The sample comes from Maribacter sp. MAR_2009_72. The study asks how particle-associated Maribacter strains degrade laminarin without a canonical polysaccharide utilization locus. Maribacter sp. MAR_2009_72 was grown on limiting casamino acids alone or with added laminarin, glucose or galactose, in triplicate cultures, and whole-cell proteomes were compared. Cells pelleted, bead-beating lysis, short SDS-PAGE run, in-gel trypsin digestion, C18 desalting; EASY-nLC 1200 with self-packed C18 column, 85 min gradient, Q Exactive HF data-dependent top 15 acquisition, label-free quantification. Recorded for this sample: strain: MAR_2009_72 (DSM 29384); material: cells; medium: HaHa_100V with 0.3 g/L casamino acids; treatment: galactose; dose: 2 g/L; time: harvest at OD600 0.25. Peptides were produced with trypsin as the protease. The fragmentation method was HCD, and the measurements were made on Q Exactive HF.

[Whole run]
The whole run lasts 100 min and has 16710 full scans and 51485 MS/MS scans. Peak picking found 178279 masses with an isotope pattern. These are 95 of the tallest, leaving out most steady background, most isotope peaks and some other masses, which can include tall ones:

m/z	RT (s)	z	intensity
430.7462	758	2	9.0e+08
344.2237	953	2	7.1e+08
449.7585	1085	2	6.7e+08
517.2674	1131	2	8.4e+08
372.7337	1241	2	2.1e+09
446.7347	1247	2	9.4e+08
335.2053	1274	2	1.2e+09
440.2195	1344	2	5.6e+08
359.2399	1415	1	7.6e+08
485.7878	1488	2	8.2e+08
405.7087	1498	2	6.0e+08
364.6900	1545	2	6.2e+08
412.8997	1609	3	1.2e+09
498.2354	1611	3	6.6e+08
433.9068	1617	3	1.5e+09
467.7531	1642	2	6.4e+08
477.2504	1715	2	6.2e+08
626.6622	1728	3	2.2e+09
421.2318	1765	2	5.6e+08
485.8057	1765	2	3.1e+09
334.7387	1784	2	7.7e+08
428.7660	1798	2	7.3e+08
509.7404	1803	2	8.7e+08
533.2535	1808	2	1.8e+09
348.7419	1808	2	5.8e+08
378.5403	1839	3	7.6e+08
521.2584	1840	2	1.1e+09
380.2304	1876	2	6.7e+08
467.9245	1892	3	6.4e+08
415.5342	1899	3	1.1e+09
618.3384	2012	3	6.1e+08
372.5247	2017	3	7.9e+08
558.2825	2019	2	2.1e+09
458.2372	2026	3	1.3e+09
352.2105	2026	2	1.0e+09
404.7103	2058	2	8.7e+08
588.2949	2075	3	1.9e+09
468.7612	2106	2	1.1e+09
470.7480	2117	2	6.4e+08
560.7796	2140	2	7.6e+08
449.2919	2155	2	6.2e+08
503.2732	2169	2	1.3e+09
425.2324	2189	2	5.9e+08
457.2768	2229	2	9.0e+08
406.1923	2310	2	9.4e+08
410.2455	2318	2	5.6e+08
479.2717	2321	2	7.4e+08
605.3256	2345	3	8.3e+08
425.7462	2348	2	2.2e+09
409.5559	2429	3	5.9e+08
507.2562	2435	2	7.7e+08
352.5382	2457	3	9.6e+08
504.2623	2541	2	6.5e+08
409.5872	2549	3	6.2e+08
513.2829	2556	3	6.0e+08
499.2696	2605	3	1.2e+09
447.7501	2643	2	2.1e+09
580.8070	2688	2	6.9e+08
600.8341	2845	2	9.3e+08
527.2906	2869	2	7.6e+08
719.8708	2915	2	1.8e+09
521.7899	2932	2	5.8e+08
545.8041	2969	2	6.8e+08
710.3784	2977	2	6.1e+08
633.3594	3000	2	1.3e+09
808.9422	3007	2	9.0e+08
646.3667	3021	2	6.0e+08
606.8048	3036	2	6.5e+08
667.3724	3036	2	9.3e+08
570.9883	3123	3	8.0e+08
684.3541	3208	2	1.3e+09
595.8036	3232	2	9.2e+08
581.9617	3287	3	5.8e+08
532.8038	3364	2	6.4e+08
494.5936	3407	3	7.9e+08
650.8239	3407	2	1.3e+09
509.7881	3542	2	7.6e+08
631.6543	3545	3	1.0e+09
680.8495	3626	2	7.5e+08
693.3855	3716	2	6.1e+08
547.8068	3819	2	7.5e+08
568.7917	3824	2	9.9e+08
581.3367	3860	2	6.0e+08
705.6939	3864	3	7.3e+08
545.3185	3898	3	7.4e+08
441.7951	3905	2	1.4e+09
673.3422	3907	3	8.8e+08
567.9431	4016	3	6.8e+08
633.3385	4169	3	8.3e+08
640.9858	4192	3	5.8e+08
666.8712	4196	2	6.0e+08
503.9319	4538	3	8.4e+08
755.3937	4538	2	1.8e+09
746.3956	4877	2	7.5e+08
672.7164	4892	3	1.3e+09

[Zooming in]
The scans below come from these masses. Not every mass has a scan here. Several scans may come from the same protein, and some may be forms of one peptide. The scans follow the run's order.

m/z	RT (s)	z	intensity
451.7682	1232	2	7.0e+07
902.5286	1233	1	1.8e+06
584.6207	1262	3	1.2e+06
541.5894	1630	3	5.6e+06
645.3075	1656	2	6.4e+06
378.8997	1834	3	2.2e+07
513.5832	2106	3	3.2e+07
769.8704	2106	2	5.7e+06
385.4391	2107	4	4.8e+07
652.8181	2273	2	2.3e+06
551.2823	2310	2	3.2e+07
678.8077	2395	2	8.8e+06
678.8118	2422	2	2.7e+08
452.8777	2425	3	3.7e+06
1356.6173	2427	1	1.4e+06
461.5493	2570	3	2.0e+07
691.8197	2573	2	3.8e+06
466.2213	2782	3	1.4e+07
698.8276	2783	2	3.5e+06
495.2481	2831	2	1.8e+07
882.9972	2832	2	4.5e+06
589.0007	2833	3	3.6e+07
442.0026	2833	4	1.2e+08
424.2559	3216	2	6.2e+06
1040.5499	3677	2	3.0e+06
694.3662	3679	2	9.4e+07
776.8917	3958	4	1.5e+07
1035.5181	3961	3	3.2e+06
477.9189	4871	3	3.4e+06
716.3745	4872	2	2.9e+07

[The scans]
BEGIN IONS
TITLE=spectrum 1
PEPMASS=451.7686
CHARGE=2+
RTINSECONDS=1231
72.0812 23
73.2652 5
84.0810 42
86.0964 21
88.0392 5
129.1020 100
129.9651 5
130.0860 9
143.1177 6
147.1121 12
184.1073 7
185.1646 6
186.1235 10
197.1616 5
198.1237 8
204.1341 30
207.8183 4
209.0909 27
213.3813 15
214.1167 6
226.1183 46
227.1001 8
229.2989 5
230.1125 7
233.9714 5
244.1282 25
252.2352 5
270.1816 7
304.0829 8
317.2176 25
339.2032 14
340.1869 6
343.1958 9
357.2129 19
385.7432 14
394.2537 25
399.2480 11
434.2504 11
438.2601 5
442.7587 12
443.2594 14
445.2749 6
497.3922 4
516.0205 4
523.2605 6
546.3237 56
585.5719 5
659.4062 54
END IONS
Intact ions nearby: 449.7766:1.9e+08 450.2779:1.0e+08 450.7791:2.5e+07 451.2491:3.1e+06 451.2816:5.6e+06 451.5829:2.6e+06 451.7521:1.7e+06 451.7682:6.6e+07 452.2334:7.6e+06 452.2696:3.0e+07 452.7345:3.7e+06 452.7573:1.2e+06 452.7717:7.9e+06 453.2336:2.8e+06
Peptide call: DKLTQLGK (secure)
Fragment ions:
147.1121 → y(1)
204.1341 → y(2)
317.2176 → y(3)
445.2749 → y(4)
546.3237 → y(5)
659.4062 → y(6)
394.2537 → y(7)(2+)
244.1282 → b(2)
357.2129 → b(3)
129.1020 → y(1)-H2O
130.0860 → y(1)-NH3
186.1235 → y(2)-H2O
385.7432 → y(7)-NH3(2+)
226.1183 → b(2)-H2O
227.1001 → b(2)-NH3
339.2032 → b(3)-H2O
340.1869 → b(3)-NH3
88.0392 → a(1)
442.7587 → precursor-H2O(2+)
230.1125 → internal TQ
343.1958 → internal LTQ
84.0810 → K-NH3 immonium
86.0964 → L/I immonium

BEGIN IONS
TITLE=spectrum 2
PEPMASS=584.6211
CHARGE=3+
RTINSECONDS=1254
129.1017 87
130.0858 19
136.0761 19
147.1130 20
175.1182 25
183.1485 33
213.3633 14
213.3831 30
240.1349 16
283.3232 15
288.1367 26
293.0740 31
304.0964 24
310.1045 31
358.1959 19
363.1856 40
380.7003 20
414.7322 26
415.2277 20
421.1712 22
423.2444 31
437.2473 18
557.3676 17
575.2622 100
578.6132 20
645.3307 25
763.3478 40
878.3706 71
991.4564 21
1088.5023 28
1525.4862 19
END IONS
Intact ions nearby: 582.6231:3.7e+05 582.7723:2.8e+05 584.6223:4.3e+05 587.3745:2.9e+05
Peptide call: KENKYPIDSTPDSEK picked at isotope +1 (secure)
Protein: Uncharacterized conserved protein, tellurite resistance protein B (TerB) family (SAMN05192540_1500, A0A1H4M2X3, Maribacter dokdonensis)
Fragment ions:
147.1130 → y(1)
363.1856 → y(3)
575.2622 → y(5)
288.1367 → y(5)(2+)
763.3478 → y(7)
878.3706 → y(8)
991.4564 → y(9)
1088.5023 → y(10)
380.7003 → b(6)(2+)
437.2473 → b(7)(2+)
129.1017 → y(1)-H2O
130.0858 → y(1)-NH3
240.1349 → b(2)-H2O
645.3307 → b(5)-H2O
578.6132 → precursor-NH3(3+)
136.0761 → Y immonium

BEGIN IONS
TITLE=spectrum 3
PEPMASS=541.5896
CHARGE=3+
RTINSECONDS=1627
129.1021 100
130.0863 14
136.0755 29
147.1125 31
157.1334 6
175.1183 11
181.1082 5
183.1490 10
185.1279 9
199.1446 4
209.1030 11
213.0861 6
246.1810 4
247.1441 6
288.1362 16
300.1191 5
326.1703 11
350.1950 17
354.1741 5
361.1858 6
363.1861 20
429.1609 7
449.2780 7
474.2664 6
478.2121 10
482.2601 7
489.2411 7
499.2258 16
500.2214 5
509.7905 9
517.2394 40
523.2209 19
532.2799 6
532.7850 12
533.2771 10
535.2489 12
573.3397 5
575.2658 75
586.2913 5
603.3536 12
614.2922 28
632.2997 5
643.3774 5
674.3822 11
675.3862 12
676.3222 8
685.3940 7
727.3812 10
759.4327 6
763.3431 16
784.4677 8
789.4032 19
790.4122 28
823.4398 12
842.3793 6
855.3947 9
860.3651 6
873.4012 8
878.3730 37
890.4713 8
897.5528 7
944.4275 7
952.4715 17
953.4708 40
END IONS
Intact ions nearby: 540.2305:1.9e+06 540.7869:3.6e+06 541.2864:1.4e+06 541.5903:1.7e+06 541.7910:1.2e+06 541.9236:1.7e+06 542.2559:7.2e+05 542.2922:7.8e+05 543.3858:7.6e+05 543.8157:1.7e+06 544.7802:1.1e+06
Peptide call: ENKYPIDSTPDSEK (secure)
Protein: Uncharacterized conserved protein, tellurite resistance protein B (TerB) family (SAMN05192540_1500, A0A1H4M2X3, Maribacter dokdonensis)
Fragment ions:
147.1125 → y(1)
363.1861 → y(3)
478.2121 → y(4)
575.2658 → y(5)
288.1362 → y(5)(2+)
763.3431 → y(7)
878.3730 → y(8)
535.2489 → b(4)
632.2997 → b(5)
129.1021 → y(1)-H2O
130.0863 → y(1)-NH3
860.3651 → y(8)-H2O
354.1741 → b(3)-H2O
517.2394 → b(4)-H2O
614.2922 → b(5)-H2O
727.3812 → b(6)-H2O
300.1191 → internal PDS
326.1703 → internal PID
429.1609 → internal PDSE
136.0755 → Y immonium

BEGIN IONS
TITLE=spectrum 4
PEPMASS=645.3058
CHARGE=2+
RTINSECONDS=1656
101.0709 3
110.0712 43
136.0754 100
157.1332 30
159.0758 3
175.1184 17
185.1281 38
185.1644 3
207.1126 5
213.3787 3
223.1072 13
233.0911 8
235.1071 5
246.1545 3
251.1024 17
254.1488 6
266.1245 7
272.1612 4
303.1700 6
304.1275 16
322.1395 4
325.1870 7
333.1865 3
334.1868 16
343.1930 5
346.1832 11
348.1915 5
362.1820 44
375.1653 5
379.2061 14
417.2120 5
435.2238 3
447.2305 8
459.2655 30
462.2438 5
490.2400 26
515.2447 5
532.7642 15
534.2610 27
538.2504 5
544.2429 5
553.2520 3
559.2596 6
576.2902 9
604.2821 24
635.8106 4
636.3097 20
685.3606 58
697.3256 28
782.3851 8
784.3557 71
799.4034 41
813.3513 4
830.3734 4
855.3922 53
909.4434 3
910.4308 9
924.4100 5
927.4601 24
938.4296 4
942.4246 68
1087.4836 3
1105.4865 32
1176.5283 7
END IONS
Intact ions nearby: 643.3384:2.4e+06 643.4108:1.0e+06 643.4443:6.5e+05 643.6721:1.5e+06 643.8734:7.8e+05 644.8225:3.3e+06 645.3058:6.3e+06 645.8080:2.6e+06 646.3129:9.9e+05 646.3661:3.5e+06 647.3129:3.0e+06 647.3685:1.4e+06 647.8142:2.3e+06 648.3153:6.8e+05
Peptide call: LAYSASYSNSAR (probable)
Fragment ions:
175.1184 → y(1)
246.1545 → y(2)
333.1865 → y(3)
447.2305 → y(4)
534.2610 → y(5)
697.3256 → y(6)
784.3557 → y(7)
855.3922 → y(8)
942.4246 → y(9)
1105.4865 → y(10)
553.2520 → y(10)(2+)
1176.5283 → y(11)
185.1281 → b(2)
348.1915 → b(3)
435.2238 → b(4)
924.4100 → y(9)-H2O
1087.4836 → y(10)-H2O
544.2429 → y(10)-H2O(2+)
417.2120 → b(4)-H2O
157.1332 → a(2)
636.3097 → precursor-H2O(2+)
159.0758 → internal SA
207.1126 → internal AY-CO
223.1072 → internal YS-CO
233.0911 → internal YS-H2O
235.1071 → internal AY
251.1024 → internal YS
304.1275 → internal AYS-H2O
322.1395 → internal AYS
136.0754 → Y immonium

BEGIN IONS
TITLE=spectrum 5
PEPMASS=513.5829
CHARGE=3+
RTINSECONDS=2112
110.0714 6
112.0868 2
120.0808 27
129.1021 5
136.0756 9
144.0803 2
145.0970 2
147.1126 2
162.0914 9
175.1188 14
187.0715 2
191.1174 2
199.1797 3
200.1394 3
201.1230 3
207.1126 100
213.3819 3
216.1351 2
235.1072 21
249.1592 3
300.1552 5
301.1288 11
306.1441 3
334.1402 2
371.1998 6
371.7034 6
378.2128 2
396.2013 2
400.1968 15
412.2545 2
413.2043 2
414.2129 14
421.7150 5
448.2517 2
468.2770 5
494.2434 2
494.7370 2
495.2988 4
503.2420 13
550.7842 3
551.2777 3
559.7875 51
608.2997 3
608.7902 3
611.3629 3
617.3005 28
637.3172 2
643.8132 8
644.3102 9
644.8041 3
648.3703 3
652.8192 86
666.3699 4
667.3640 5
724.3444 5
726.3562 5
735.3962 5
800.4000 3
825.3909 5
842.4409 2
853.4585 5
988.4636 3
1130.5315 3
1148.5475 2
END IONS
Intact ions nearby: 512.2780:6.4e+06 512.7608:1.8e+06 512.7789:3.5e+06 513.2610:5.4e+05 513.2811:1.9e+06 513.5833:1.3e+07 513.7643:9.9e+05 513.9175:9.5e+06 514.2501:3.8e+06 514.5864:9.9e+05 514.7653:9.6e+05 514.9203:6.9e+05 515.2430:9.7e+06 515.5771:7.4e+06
Peptide call: SFADLYTSGEHRR (secure)
Protein: Uncharacterized conserved protein, tellurite resistance protein B (TerB) family (SAMN05192540_1500, A0A1H4M2X3, Maribacter dokdonensis)
Fragment ions:
175.1188 → y(1)
468.2770 → y(3)
421.7150 → y(7)(2+)
503.2420 → y(8)(2+)
559.7875 → y(9)(2+)
617.3005 → y(10)(2+)
652.8192 → y(11)(2+)
726.3562 → y(12)(2+)
235.1072 → b(2)
306.1441 → b(3)
637.3172 → y(5)-NH3
724.3444 → y(6)-NH3
825.3909 → y(7)-NH3
413.2043 → y(7)-NH3(2+)
988.4636 → y(8)-NH3
494.2434 → y(8)-H2O(2+)
494.7370 → y(8)-NH3(2+)
550.7842 → y(9)-H2O(2+)
551.2777 → y(9)-NH3(2+)
608.2997 → y(10)-H2O(2+)
608.7902 → y(10)-NH3(2+)
643.8132 → y(11)-H2O(2+)
644.3102 → y(11)-NH3(2+)
207.1126 → a(2)
187.0715 → internal AD
300.1552 → internal ADL
334.1402 → internal FAD
110.0714 → H immonium
112.0868 → R-NH3 immonium
120.0808 → F immonium
136.0756 → Y immonium

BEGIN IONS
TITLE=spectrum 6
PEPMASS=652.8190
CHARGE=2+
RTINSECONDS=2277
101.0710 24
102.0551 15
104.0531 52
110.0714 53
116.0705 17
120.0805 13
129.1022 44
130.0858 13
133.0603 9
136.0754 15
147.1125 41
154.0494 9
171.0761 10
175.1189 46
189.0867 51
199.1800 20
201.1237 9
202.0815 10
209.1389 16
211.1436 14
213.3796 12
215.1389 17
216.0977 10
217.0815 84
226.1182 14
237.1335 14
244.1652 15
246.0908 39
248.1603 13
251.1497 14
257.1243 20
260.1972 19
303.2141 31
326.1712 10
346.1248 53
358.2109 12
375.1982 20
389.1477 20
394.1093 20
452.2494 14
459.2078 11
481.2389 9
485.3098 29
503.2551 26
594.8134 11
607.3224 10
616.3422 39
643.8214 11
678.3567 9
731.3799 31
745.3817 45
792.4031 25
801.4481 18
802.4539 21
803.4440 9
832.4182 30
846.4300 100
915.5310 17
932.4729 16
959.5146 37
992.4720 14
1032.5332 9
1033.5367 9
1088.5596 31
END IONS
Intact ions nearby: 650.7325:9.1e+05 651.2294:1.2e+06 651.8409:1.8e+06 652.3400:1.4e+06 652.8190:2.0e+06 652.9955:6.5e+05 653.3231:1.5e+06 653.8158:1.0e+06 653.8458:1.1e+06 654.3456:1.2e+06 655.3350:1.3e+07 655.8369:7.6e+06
Peptide call: SEELTELQAER (secure)
Fragment ions:
175.1189 → y(1)
375.1982 → y(3)
503.2551 → y(4)
616.3422 → y(5)
745.3817 → y(6)
846.4300 → y(7)
959.5146 → y(8)
1088.5596 → y(9)
217.0815 → b(2)
346.1248 → b(3)
459.2078 → b(4)
189.0867 → a(2)
101.0710 → Q immonium
102.0551 → E immonium

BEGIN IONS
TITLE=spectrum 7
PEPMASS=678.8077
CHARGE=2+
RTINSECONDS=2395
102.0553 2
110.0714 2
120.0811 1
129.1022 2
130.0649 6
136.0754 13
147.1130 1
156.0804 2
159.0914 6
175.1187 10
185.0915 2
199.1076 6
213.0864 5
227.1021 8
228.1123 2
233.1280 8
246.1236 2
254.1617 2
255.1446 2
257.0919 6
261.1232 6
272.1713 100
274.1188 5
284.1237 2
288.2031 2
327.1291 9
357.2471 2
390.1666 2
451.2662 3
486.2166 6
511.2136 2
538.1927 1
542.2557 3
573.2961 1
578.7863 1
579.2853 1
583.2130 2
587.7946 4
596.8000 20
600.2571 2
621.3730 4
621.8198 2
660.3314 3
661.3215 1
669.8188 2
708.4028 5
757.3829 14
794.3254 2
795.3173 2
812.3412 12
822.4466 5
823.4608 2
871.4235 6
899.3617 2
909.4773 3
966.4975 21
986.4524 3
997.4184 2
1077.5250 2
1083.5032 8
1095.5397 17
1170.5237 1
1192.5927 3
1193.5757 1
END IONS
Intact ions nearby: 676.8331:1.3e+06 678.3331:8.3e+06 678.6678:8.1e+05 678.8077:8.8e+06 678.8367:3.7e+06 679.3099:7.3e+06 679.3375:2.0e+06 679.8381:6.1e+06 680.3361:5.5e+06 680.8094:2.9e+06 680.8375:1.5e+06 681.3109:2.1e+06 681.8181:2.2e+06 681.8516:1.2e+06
Peptide call: WSPDNPSSVDPR (probable)
Fragment ions:
175.1187 → y(1)
272.1713 → y(2)
573.2961 → y(5)
660.3314 → y(6)
757.3829 → y(7)
871.4235 → y(8)
986.4524 → y(9)
1083.5032 → y(10)
542.2557 → y(10)(2+)
274.1188 → b(2)
254.1617 → y(2)-H2O
255.1446 → y(2)-NH3
583.2130 → b(5)-NH3
246.1236 → a(2)
185.0915 → internal SP
213.0864 → internal PD
327.1291 → internal PDN
486.2166 → internal PSSVD
511.2136 → internal PDNPS
159.0914 → W immonium
Likely co-fragmented peptide: YPEGSNSGLYLR (2+, m/z 678.33): b(2) 261.1232, y(2) 288.2031, b(3) 390.1666, y(3) 451.2662, y(5) 621.3730, y(6) 708.4028, y(7) 822.4466, y(8) 909.4773, y(9) 966.4975, y(10) 1095.5397, y(11) 1192.5927

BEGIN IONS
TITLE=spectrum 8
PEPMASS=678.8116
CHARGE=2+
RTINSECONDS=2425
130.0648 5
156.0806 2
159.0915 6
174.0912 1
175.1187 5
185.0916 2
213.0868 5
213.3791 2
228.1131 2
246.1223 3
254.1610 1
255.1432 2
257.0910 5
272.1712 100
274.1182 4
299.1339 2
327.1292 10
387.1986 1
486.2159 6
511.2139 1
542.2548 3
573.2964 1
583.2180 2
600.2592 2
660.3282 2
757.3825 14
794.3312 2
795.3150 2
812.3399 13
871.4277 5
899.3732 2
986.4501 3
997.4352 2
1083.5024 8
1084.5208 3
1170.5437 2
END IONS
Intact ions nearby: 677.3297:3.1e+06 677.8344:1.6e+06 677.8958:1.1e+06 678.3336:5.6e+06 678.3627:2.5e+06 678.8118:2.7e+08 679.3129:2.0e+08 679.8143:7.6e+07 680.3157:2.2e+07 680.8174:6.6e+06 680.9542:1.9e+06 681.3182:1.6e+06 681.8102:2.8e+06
Same precursor as scan 7. Recurring here: that scan's y(2), y(5), y(6), y(7), y(8), y(9), y(10) and y(10)(2+).
Peptide call: WSPDNPSSVDPR (secure)
Fragment ions:
175.1187 → y(1)
272.1712 → y(2)
387.1986 → y(3)
573.2964 → y(5)
660.3282 → y(6)
757.3825 → y(7)
871.4277 → y(8)
986.4501 → y(9)
1083.5024 → y(10)
542.2548 → y(10)(2+)
1170.5437 → y(11)
274.1182 → b(2)
254.1610 → y(2)-H2O
255.1432 → y(2)-NH3
583.2180 → b(5)-NH3
246.1223 → a(2)
185.0916 → internal SP
213.0868 → internal PD
299.1339 → internal NPS
327.1292 → internal PDN
486.2159 → internal PSSVD
511.2139 → internal PDNPS
159.0915 → W immonium

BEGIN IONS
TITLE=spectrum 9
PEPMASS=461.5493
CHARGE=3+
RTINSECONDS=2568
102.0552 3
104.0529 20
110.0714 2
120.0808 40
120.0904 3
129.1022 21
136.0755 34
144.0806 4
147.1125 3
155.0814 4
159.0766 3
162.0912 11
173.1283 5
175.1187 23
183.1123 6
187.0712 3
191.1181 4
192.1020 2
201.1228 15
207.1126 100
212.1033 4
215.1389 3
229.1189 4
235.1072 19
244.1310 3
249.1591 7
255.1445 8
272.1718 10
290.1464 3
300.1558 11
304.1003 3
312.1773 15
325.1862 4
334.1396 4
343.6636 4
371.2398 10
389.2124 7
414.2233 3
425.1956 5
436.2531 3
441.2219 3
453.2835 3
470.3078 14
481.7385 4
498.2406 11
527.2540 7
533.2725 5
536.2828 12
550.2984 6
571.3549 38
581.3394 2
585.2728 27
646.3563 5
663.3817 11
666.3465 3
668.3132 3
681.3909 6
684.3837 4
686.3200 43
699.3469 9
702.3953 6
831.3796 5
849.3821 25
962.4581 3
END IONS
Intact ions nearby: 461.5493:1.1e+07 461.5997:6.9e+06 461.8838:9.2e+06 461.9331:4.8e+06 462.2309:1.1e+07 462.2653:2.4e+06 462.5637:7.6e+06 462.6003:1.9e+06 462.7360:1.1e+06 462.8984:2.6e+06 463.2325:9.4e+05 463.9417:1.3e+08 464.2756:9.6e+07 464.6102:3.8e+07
Against scan 5, the neutral mass is about 156.10 Da lighter. Shared peaks include that scan's b(2) and y(1). Moved by the same mass, divided by the ion's charge: that scan's y(3) to 312.1773 (y(2) here), y(7)(2+) to 343.6636 (y(6)(2+) here), y(8)(2+) to 425.1956 (y(7)(2+) here), y(9)(2+) to 481.7385 (y(8)(2+) here).
Peptide call: SFADLYTSGEHR (secure)
Protein: Uncharacterized conserved protein, tellurite resistance protein B (TerB) family (SAMN05192540_1500, A0A1H4M2X3, Maribacter dokdonensis)
Fragment ions:
175.1187 → y(1)
312.1773 → y(2)
441.2219 → y(3)
498.2406 → y(4)
585.2728 → y(5)
686.3200 → y(6)
343.6636 → y(6)(2+)
849.3821 → y(7)
425.1956 → y(7)(2+)
962.4581 → y(8)
481.7385 → y(8)(2+)
235.1072 → b(2)
668.3132 → y(6)-H2O
831.3796 → y(7)-H2O
207.1126 → a(2)
159.0766 → internal AD-CO
187.0712 → internal AD
201.1228 → internal DL-CO
229.1189 → internal DL
300.1558 → internal ADL
334.1396 → internal FAD
102.0552 → E immonium
110.0714 → H immonium
120.0808 → F immonium
136.0755 → Y immonium

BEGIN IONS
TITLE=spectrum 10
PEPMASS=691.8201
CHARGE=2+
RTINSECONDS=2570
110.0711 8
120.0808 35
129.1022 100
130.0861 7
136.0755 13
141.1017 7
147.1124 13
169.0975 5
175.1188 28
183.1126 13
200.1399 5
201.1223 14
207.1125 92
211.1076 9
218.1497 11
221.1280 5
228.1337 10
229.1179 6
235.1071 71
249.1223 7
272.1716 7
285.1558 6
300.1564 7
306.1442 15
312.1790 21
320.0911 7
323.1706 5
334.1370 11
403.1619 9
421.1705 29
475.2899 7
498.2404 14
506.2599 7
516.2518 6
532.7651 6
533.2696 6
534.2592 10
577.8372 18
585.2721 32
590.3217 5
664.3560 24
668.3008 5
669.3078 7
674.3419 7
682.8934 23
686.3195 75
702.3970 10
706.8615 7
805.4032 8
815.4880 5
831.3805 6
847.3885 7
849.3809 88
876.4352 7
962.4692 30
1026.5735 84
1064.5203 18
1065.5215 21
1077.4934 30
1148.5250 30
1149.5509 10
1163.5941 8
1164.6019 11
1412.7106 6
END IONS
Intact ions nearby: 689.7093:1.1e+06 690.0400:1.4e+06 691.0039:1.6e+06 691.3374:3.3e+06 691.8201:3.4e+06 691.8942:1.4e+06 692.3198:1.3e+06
The same neutral mass as scan 9, in a different charge state and at about the same time. Recurring here: scan 9's b(2), y(1), y(2), y(4), y(5), y(6), y(7) and y(8).
Peptide call: SFADLYTSGEHR (secure)
Protein: Uncharacterized conserved protein, tellurite resistance protein B (TerB) family (SAMN05192540_1500, A0A1H4M2X3, Maribacter dokdonensis)
Fragment ions:
175.1188 → y(1)
312.1790 → y(2)
498.2404 → y(4)
585.2721 → y(5)
686.3195 → y(6)
849.3809 → y(7)
962.4692 → y(8)
1077.4934 → y(9)
1148.5250 → y(10)
235.1071 → b(2)
306.1442 → b(3)
421.1705 → b(4)
534.2592 → b(5)
831.3805 → y(7)-H2O
403.1619 → b(4)-H2O
207.1125 → a(2)
506.2599 → a(5)
201.1223 → internal DL-CO
229.1179 → internal DL
300.1564 → internal ADL
334.1370 → internal FAD
110.0711 → H immonium
120.0808 → F immonium
136.0755 → Y immonium

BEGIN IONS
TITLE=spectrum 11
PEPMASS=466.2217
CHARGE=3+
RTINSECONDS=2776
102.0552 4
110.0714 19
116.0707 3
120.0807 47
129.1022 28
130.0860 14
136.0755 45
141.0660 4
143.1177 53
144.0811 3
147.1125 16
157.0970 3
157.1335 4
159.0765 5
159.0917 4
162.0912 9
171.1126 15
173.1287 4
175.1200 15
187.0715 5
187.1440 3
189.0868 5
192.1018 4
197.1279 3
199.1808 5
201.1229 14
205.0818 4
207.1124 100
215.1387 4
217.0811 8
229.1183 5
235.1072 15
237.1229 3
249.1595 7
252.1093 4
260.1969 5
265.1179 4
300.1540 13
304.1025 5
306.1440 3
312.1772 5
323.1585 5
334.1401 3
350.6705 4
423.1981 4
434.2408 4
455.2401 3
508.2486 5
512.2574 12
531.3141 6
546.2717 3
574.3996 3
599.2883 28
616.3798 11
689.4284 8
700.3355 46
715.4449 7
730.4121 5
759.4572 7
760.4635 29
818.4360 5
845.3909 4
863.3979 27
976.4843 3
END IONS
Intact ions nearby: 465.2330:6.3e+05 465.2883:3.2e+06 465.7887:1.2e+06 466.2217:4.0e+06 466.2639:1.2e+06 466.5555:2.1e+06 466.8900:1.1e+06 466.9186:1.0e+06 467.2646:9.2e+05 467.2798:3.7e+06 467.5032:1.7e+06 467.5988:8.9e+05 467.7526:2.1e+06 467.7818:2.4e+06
Against scan 9, the neutral mass is about 14.02 Da heavier. The peaks in common include scan 9's b(2), y(1) and y(2). Moved by the same mass, divided by the ion's charge: scan 9's y(3) to 455.2401, y(4) to 512.2574, y(5) to 599.2883, y(6) to 700.3355, y(6)(2+) to 350.6705.
Peptide call: SFADLYTSGE(+14.02)HR (probable)
Protein: Uncharacterized conserved protein, tellurite resistance protein B (TerB) family (SAMN05192540_1500, A0A1H4M2X3, Maribacter dokdonensis)
Fragment ions:
175.1200 → y(1)
312.1772 → y(2)
455.2401 → y(3)
512.2574 → y(4)
599.2883 → y(5)
700.3355 → y(6)
350.6705 → y(6)(2+)
863.3979 → y(7)
976.4843 → y(8)
235.1072 → b(2)
306.1440 → b(3)
845.3909 → y(7)-H2O
423.1981 → y(7)-H2O(2+)
207.1124 → a(2)
159.0765 → internal AD-CO
187.0715 → internal AD
189.0868 → internal TS
201.1229 → internal DL-CO
229.1183 → internal DL
237.1229 → internal YT-CO
265.1179 → internal YT
300.1540 → internal ADL
334.1401 → internal FAD
110.0714 → H immonium
120.0807 → F immonium
136.0755 → Y immonium

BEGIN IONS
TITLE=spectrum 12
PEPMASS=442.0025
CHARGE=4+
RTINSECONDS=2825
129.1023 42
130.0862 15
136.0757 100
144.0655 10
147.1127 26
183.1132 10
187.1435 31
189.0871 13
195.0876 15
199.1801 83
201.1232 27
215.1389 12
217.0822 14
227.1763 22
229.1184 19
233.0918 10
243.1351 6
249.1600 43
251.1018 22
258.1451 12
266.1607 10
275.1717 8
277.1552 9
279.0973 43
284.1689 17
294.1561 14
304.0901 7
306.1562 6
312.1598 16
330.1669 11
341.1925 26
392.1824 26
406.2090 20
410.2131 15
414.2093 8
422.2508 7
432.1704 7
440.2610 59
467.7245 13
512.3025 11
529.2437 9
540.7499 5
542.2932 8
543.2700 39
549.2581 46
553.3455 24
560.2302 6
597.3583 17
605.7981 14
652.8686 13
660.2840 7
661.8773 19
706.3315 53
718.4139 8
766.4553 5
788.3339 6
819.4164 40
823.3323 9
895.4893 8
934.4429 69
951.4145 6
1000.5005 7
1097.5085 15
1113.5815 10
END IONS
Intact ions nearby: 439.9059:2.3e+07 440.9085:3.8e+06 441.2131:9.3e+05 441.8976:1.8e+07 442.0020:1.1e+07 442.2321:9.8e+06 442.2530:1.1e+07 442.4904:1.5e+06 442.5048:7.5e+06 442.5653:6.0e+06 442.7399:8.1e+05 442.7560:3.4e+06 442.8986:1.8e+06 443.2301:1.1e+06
Peptide call: IDTLEGLKENVIVGHK (secure)
Fragment ions:
147.1127 → y(1)
284.1689 → y(2)
341.1925 → y(3)
440.2610 → y(4)
553.3455 → y(5)
766.4553 → y(7)
895.4893 → y(8)
512.3025 → y(9)(2+)
597.3583 → y(11)(2+)
661.8773 → y(12)(2+)
718.4139 → y(13)(2+)
229.1184 → b(2)
330.1669 → b(3)
1113.5815 → b(10)
129.1023 → y(1)-H2O
130.0862 → y(1)-NH3
266.1607 → y(2)-H2O
422.2508 → y(4)-H2O
652.8686 → y(12)-H2O(2+)
312.1598 → b(3)-H2O
201.1232 → a(2)
294.1561 → internal VGH
Likely co-fragmented peptide: ILYDIYHMQK (3+, m/z 441.90): b(2) 227.1763, y(2) 275.1717, y(3) 406.2090, y(4) 543.2700, y(5) 706.3315, y(6) 819.4164, y(7) 934.4429, y(8) 1097.5085

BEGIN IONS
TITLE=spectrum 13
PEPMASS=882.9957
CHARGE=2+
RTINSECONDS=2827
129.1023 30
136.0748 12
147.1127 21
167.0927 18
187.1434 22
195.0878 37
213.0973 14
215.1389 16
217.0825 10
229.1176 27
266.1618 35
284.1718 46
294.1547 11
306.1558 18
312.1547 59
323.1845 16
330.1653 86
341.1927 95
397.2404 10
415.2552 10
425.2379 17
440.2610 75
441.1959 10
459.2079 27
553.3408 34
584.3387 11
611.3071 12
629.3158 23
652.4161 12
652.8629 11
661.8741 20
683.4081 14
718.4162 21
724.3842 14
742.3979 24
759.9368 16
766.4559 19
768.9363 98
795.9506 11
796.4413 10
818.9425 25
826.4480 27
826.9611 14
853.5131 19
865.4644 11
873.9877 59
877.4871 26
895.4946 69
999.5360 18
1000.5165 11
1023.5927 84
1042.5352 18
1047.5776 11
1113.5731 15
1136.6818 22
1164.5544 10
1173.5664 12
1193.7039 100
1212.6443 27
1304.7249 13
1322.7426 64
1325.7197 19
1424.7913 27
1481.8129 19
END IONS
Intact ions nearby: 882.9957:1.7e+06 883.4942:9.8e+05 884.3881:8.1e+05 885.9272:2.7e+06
Same neutral mass as scan 12, at another charge and at about the same time. Shared peaks include scan 12's y(2), y(3), y(4), y(5), y(7), y(8), y(12)(2+) and y(13)(2+).
Peptide call: IDTLEGLKENVIVGHK (secure)
Fragment ions:
147.1127 → y(1)
284.1718 → y(2)
341.1927 → y(3)
440.2610 → y(4)
553.3408 → y(5)
652.4161 → y(6)
766.4559 → y(7)
895.4946 → y(8)
1023.5927 → y(9)
1136.6818 → y(10)
1193.7039 → y(11)
1322.7426 → y(12)
661.8741 → y(12)(2+)
718.4162 → y(13)(2+)
768.9363 → y(14)(2+)
826.4480 → y(15)(2+)
229.1176 → b(2)
330.1653 → b(3)
629.3158 → b(6)
742.3979 → b(7)
999.5360 → b(9)
1113.5731 → b(10)
1212.6443 → b(11)
1325.7197 → b(12)
1424.7913 → b(13)
1481.8129 → b(14)
129.1023 → y(1)-H2O
266.1618 → y(2)-H2O
323.1845 → y(3)-H2O
877.4871 → y(8)-H2O
1304.7249 → y(12)-H2O
652.8629 → y(12)-H2O(2+)
759.9368 → y(14)-H2O(2+)
312.1547 → b(3)-H2O
425.2379 → b(4)-H2O
611.3071 → b(6)-H2O
724.3842 → b(7)-H2O
873.9877 → precursor-H2O(2+)
167.0927 → internal GH-CO
187.1434 → internal TL-CO
195.0878 → internal GH
215.1389 → internal TL
217.0825 → internal DT
294.1547 → internal VGH
459.2079 → internal DTLE

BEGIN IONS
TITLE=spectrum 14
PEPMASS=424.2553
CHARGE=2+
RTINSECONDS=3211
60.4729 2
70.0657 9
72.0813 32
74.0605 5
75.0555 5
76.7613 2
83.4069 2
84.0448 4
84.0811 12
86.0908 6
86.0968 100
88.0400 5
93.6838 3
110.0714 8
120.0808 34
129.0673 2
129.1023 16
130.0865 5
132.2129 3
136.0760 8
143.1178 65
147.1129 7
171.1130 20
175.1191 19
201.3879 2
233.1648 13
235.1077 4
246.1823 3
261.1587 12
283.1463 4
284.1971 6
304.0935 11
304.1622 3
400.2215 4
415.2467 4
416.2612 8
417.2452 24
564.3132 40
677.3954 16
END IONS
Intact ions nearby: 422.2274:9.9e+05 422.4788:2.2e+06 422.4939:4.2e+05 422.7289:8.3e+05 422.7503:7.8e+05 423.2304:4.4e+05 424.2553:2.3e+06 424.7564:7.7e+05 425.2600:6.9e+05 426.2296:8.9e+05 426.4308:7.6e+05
Peptide call: GILFIER (secure)
Fragment ions:
175.1191 → y(1)
304.1622 → y(2)
417.2452 → y(3)
564.3132 → y(4)
677.3954 → y(5)
171.1130 → b(2)
284.1971 → b(3)
400.2215 → y(3)-NH3
143.1178 → a(2)
415.2467 → precursor-H2O(2+)
233.1648 → internal LF-CO
261.1587 → internal LF
84.0448 → E-H2O immonium
86.0968 → L/I immonium
120.0808 → F immonium

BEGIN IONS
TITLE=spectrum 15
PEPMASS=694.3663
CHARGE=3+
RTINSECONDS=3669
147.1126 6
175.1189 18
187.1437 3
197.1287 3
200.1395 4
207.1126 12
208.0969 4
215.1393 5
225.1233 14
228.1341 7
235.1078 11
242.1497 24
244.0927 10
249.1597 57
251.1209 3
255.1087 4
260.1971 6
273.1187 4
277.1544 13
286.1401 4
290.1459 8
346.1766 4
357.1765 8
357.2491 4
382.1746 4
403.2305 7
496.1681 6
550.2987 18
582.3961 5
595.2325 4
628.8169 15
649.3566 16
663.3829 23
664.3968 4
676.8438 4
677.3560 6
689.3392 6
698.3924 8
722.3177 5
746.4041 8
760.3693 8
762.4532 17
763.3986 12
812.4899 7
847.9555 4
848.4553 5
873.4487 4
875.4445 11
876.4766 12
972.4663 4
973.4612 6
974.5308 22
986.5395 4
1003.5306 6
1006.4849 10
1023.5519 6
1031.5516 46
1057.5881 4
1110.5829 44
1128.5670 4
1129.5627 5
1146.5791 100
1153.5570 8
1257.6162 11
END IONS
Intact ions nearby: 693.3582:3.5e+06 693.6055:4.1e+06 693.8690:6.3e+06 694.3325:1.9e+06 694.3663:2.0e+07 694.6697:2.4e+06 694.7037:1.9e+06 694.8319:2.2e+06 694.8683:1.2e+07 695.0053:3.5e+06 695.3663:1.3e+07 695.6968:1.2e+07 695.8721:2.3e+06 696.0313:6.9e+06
Peptide call: NGTIDLITSDHTPLNVELK picked at isotope +1 (favoured)
Fragment ions:
147.1126 → y(1)
260.1971 → y(2)
812.4899 → y(7)
677.3560 → y(12)(2+)
847.9555 → y(15)(2+)
273.1187 → b(3)
974.5308 → y(18)-H2O(2+)
255.1087 → b(3)-H2O
848.4553 → y(15)(2+) 13C

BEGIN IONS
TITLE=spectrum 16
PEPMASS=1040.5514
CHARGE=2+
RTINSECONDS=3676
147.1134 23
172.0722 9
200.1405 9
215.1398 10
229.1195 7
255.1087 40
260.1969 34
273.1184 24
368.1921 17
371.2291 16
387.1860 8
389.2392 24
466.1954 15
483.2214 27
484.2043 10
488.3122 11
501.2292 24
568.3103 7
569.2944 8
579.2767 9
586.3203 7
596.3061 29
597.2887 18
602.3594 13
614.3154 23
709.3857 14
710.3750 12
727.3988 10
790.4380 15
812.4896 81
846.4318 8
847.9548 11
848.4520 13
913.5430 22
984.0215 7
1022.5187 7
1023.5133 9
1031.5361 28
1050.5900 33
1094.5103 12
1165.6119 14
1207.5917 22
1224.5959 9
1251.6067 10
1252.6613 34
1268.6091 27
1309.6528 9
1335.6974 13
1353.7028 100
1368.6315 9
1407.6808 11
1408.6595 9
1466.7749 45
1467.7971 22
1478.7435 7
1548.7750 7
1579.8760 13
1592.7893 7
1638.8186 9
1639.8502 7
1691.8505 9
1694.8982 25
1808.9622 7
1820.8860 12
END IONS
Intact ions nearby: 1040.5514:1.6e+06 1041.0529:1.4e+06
Peptide call: NGTIDLITSDHTPLNVELK (secure)
Fragment ions:
147.1134 → y(1)
260.1969 → y(2)
389.2392 → y(3)
488.3122 → y(4)
602.3594 → y(5)
812.4896 → y(7)
913.5430 → y(8)
1050.5900 → y(9)
1165.6119 → y(10)
1252.6613 → y(11)
1353.7028 → y(12)
1466.7749 → y(13)
1579.8760 → y(14)
790.4380 → y(14)(2+)
1694.8982 → y(15)
847.9548 → y(15)(2+)
172.0722 → b(2)
273.1184 → b(3)
501.2292 → b(5)
614.3154 → b(6)
727.3988 → b(7)
1268.6091 → b(12)
1478.7435 → b(14)
1592.7893 → b(15)
1691.8505 → b(16)
846.4318 → b(16)(2+)
1820.8860 → b(17)
371.2291 → y(3)-H2O
1335.6974 → y(12)-H2O
255.1087 → b(3)-H2O
368.1921 → b(4)-H2O
483.2214 → b(5)-H2O
484.2043 → b(5)-NH3
596.3061 → b(6)-H2O
597.2887 → b(6)-NH3
709.3857 → b(7)-H2O
710.3750 → b(7)-NH3
1251.6067 → b(12)-NH3
586.3203 → a(6)
1031.5361 → precursor-H2O(2+)
215.1398 → internal TI
229.1195 → internal ID
387.1860 → internal GTID
848.4520 → y(15)(2+) 13C

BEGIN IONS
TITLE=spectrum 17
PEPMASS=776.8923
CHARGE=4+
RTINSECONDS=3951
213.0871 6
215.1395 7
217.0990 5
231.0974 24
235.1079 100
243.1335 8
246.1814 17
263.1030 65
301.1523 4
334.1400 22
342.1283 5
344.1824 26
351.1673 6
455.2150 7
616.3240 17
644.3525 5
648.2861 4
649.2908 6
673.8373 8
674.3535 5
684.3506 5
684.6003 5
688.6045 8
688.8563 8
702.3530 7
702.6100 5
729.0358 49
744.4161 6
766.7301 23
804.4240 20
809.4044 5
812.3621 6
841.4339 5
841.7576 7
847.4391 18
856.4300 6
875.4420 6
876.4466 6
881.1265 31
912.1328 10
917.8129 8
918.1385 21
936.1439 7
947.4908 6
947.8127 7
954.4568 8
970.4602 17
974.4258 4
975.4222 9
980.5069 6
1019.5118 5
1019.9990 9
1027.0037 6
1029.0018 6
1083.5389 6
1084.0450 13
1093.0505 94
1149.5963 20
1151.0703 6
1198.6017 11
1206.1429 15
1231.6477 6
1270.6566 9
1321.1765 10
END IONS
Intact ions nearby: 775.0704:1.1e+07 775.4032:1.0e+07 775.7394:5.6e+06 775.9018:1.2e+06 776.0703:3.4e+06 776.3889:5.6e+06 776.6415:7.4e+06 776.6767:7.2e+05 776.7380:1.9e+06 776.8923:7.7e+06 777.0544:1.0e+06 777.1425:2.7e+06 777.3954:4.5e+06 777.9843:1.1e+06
Peptide call: DFAQTELLPEVIERDDAQRFPEQEVK picked at isotope +2 (probable)
Fragment ions:
246.1814 → y(2)
876.4466 → y(7)
1231.6477 → y(10)
616.3240 → y(10)(2+)
673.8373 → y(11)(2+)
809.4044 → y(13)(2+)
1093.0505 → y(18)(2+)
729.0358 → y(18)(3+)
1149.5963 → y(19)(2+)
766.7301 → y(19)(3+)
1206.1429 → y(20)(2+)
804.4240 → y(20)(3+)
1270.6566 → y(21)(2+)
847.4391 → y(21)(3+)
1321.1765 → y(22)(2+)
881.1265 → y(22)(3+)
947.4908 → y(24)(3+)
263.1030 → b(2)
334.1400 → b(3)
1084.0450 → y(18)-H2O(2+)
1027.0037 → b(18)-H2O(2+)
235.1079 → a(2)
213.0871 → internal TE-H2O
215.1395 → internal EL-CO
231.0974 → internal TE
243.1335 → internal EL
301.1523 → internal AQT
344.1824 → internal TEL

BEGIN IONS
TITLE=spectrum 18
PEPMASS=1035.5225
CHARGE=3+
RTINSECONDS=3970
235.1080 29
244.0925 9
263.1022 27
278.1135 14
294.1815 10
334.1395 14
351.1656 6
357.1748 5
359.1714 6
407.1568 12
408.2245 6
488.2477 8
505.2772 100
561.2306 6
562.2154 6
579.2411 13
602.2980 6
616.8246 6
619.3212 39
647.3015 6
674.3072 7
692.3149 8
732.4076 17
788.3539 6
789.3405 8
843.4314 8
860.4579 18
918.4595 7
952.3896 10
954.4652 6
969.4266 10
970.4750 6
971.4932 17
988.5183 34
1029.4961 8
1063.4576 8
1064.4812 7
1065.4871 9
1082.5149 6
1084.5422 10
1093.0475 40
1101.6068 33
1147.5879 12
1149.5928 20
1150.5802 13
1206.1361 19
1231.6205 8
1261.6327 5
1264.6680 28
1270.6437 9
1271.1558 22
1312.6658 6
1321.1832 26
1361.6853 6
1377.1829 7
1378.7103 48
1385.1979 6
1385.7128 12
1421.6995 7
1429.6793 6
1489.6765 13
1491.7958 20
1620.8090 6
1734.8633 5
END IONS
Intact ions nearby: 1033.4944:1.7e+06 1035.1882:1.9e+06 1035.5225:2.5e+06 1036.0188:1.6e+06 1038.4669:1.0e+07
Peptide call: DFAQTELLPEVIERDDAQRFPEQEVK picked at isotope +2 (probable)
Fragment ions:
1231.6205 → y(10)
1093.0475 → y(18)(2+)
1149.5928 → y(19)(2+)
1206.1361 → y(20)(2+)
1270.6437 → y(21)(2+)
1321.1832 → y(22)(2+)
1385.1979 → y(23)(2+)
263.1022 → b(2)
334.1395 → b(3)
918.4595 → b(8)
971.4932 → y(16)-NH3(2+)
1084.5422 → y(18)-NH3(2+)
1261.6327 → y(21)-H2O(2+)
1312.6658 → y(22)-NH3(2+)
788.3539 → b(7)-NH3
235.1080 → a(2)
357.1748 → internal QEV
1271.1558 → y(21)(2+) 13C

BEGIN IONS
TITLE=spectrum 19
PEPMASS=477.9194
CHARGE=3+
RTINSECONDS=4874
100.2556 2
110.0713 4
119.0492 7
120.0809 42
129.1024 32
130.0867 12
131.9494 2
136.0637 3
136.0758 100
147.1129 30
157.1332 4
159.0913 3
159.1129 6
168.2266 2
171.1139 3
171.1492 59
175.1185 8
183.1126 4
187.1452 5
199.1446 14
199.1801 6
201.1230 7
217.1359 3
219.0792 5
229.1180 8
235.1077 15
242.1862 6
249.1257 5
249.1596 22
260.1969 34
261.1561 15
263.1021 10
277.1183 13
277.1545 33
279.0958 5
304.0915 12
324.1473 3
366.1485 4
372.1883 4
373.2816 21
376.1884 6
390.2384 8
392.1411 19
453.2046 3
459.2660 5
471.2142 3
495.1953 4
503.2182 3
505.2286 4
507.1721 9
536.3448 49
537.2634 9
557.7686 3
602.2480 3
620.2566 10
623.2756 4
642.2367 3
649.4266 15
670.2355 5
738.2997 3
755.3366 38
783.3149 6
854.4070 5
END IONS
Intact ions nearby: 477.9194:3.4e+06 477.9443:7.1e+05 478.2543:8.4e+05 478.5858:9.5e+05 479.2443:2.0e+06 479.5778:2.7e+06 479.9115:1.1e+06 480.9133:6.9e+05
Peptide call: IDFEDYLYLLK (secure)
Protein: Uncharacterized conserved protein, tellurite resistance protein B (TerB) family (SAMN05192540_1500, A0A1H4M2X3, Maribacter dokdonensis)
Fragment ions:
147.1129 → y(1)
260.1969 → y(2)
373.2816 → y(3)
187.1452 → y(3)(2+)
536.3448 → y(4)
649.4266 → y(5)
229.1180 → b(2)
376.1884 → b(3)
505.2286 → b(4)
620.2566 → b(5)
783.3149 → b(6)
129.1024 → y(1)-H2O
130.0867 → y(1)-NH3
242.1862 → y(2)-H2O
602.2480 → b(5)-H2O
201.1230 → a(2)
235.1077 → internal DF-CO
249.1257 → internal FE-CO
249.1596 → internal YL-CO
263.1021 → internal DF
277.1183 → internal FE
277.1545 → internal YL
279.0958 → internal DY
390.2384 → internal LYL
507.1721 → internal DFED
120.0809 → F immonium
136.0758 → Y immonium

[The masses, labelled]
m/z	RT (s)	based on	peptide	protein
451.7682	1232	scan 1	DKLTQLGK	-
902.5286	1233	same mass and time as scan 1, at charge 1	DKLTQLGK	-
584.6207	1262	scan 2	KENKYPIDSTPDSEK picked at isotope +1	Uncharacterized conserved protein, tellurite resistance protein B (TerB) family (A0A1H4M2X3)
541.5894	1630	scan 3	ENKYPIDSTPDSEK	Uncharacterized conserved protein, tellurite resistance protein B (TerB) family (A0A1H4M2X3)
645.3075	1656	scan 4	LAYSASYSNSAR	-
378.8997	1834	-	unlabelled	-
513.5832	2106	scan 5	SFADLYTSGEHRR	Uncharacterized conserved protein, tellurite resistance protein B (TerB) family (A0A1H4M2X3)
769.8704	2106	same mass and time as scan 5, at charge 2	SFADLYTSGEHRR	Uncharacterized conserved protein, tellurite resistance protein B (TerB) family (A0A1H4M2X3)
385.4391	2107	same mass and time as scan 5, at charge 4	SFADLYTSGEHRR	Uncharacterized conserved protein, tellurite resistance protein B (TerB) family (A0A1H4M2X3)
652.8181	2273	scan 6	SEELTELQAER	-
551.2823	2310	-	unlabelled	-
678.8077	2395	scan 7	WSPDNPSSVDPR	-
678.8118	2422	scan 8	WSPDNPSSVDPR	-
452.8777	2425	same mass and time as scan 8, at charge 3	WSPDNPSSVDPR	-
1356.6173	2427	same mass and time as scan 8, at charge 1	WSPDNPSSVDPR	-
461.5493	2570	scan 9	SFADLYTSGEHR	Uncharacterized conserved protein, tellurite resistance protein B (TerB) family (A0A1H4M2X3)
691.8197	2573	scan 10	SFADLYTSGEHR	Uncharacterized conserved protein, tellurite resistance protein B (TerB) family (A0A1H4M2X3)
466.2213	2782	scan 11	SFADLYTSGE(+14.02)HR	Uncharacterized conserved protein, tellurite resistance protein B (TerB) family (A0A1H4M2X3)
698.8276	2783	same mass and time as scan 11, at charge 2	SFADLYTSGE(+14.02)HR	Uncharacterized conserved protein, tellurite resistance protein B (TerB) family (A0A1H4M2X3)
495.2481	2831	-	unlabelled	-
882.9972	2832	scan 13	IDTLEGLKENVIVGHK	-
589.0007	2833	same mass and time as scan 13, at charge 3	IDTLEGLKENVIVGHK	-
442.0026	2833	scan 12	IDTLEGLKENVIVGHK	-
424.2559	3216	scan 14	GILFIER	-
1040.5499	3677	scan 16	NGTIDLITSDHTPLNVELK	-
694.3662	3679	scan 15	NGTIDLITSDHTPLNVELK picked at isotope +1 (uncertain)	-
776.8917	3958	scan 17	DFAQTELLPEVIERDDAQRFPEQEVK picked at isotope +2	-
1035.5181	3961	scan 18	DFAQTELLPEVIERDDAQRFPEQEVK picked at isotope +2	-
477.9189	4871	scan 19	IDFEDYLYLLK	Uncharacterized conserved protein, tellurite resistance protein B (TerB) family (A0A1H4M2X3)
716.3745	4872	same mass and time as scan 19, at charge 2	IDFEDYLYLLK	Uncharacterized conserved protein, tellurite resistance protein B (TerB) family (A0A1H4M2X3)

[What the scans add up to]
- Scans 2, 3, 5, 9, 10, 11 and 19: 5 peptides of Uncharacterized conserved protein, tellurite resistance protein B (TerB) family (SAMN05192540_1500, A0A1H4M2X3, Maribacter dokdonensis). These scans cover residues 2-14, 60-74 and 129-139 of its 140 residues.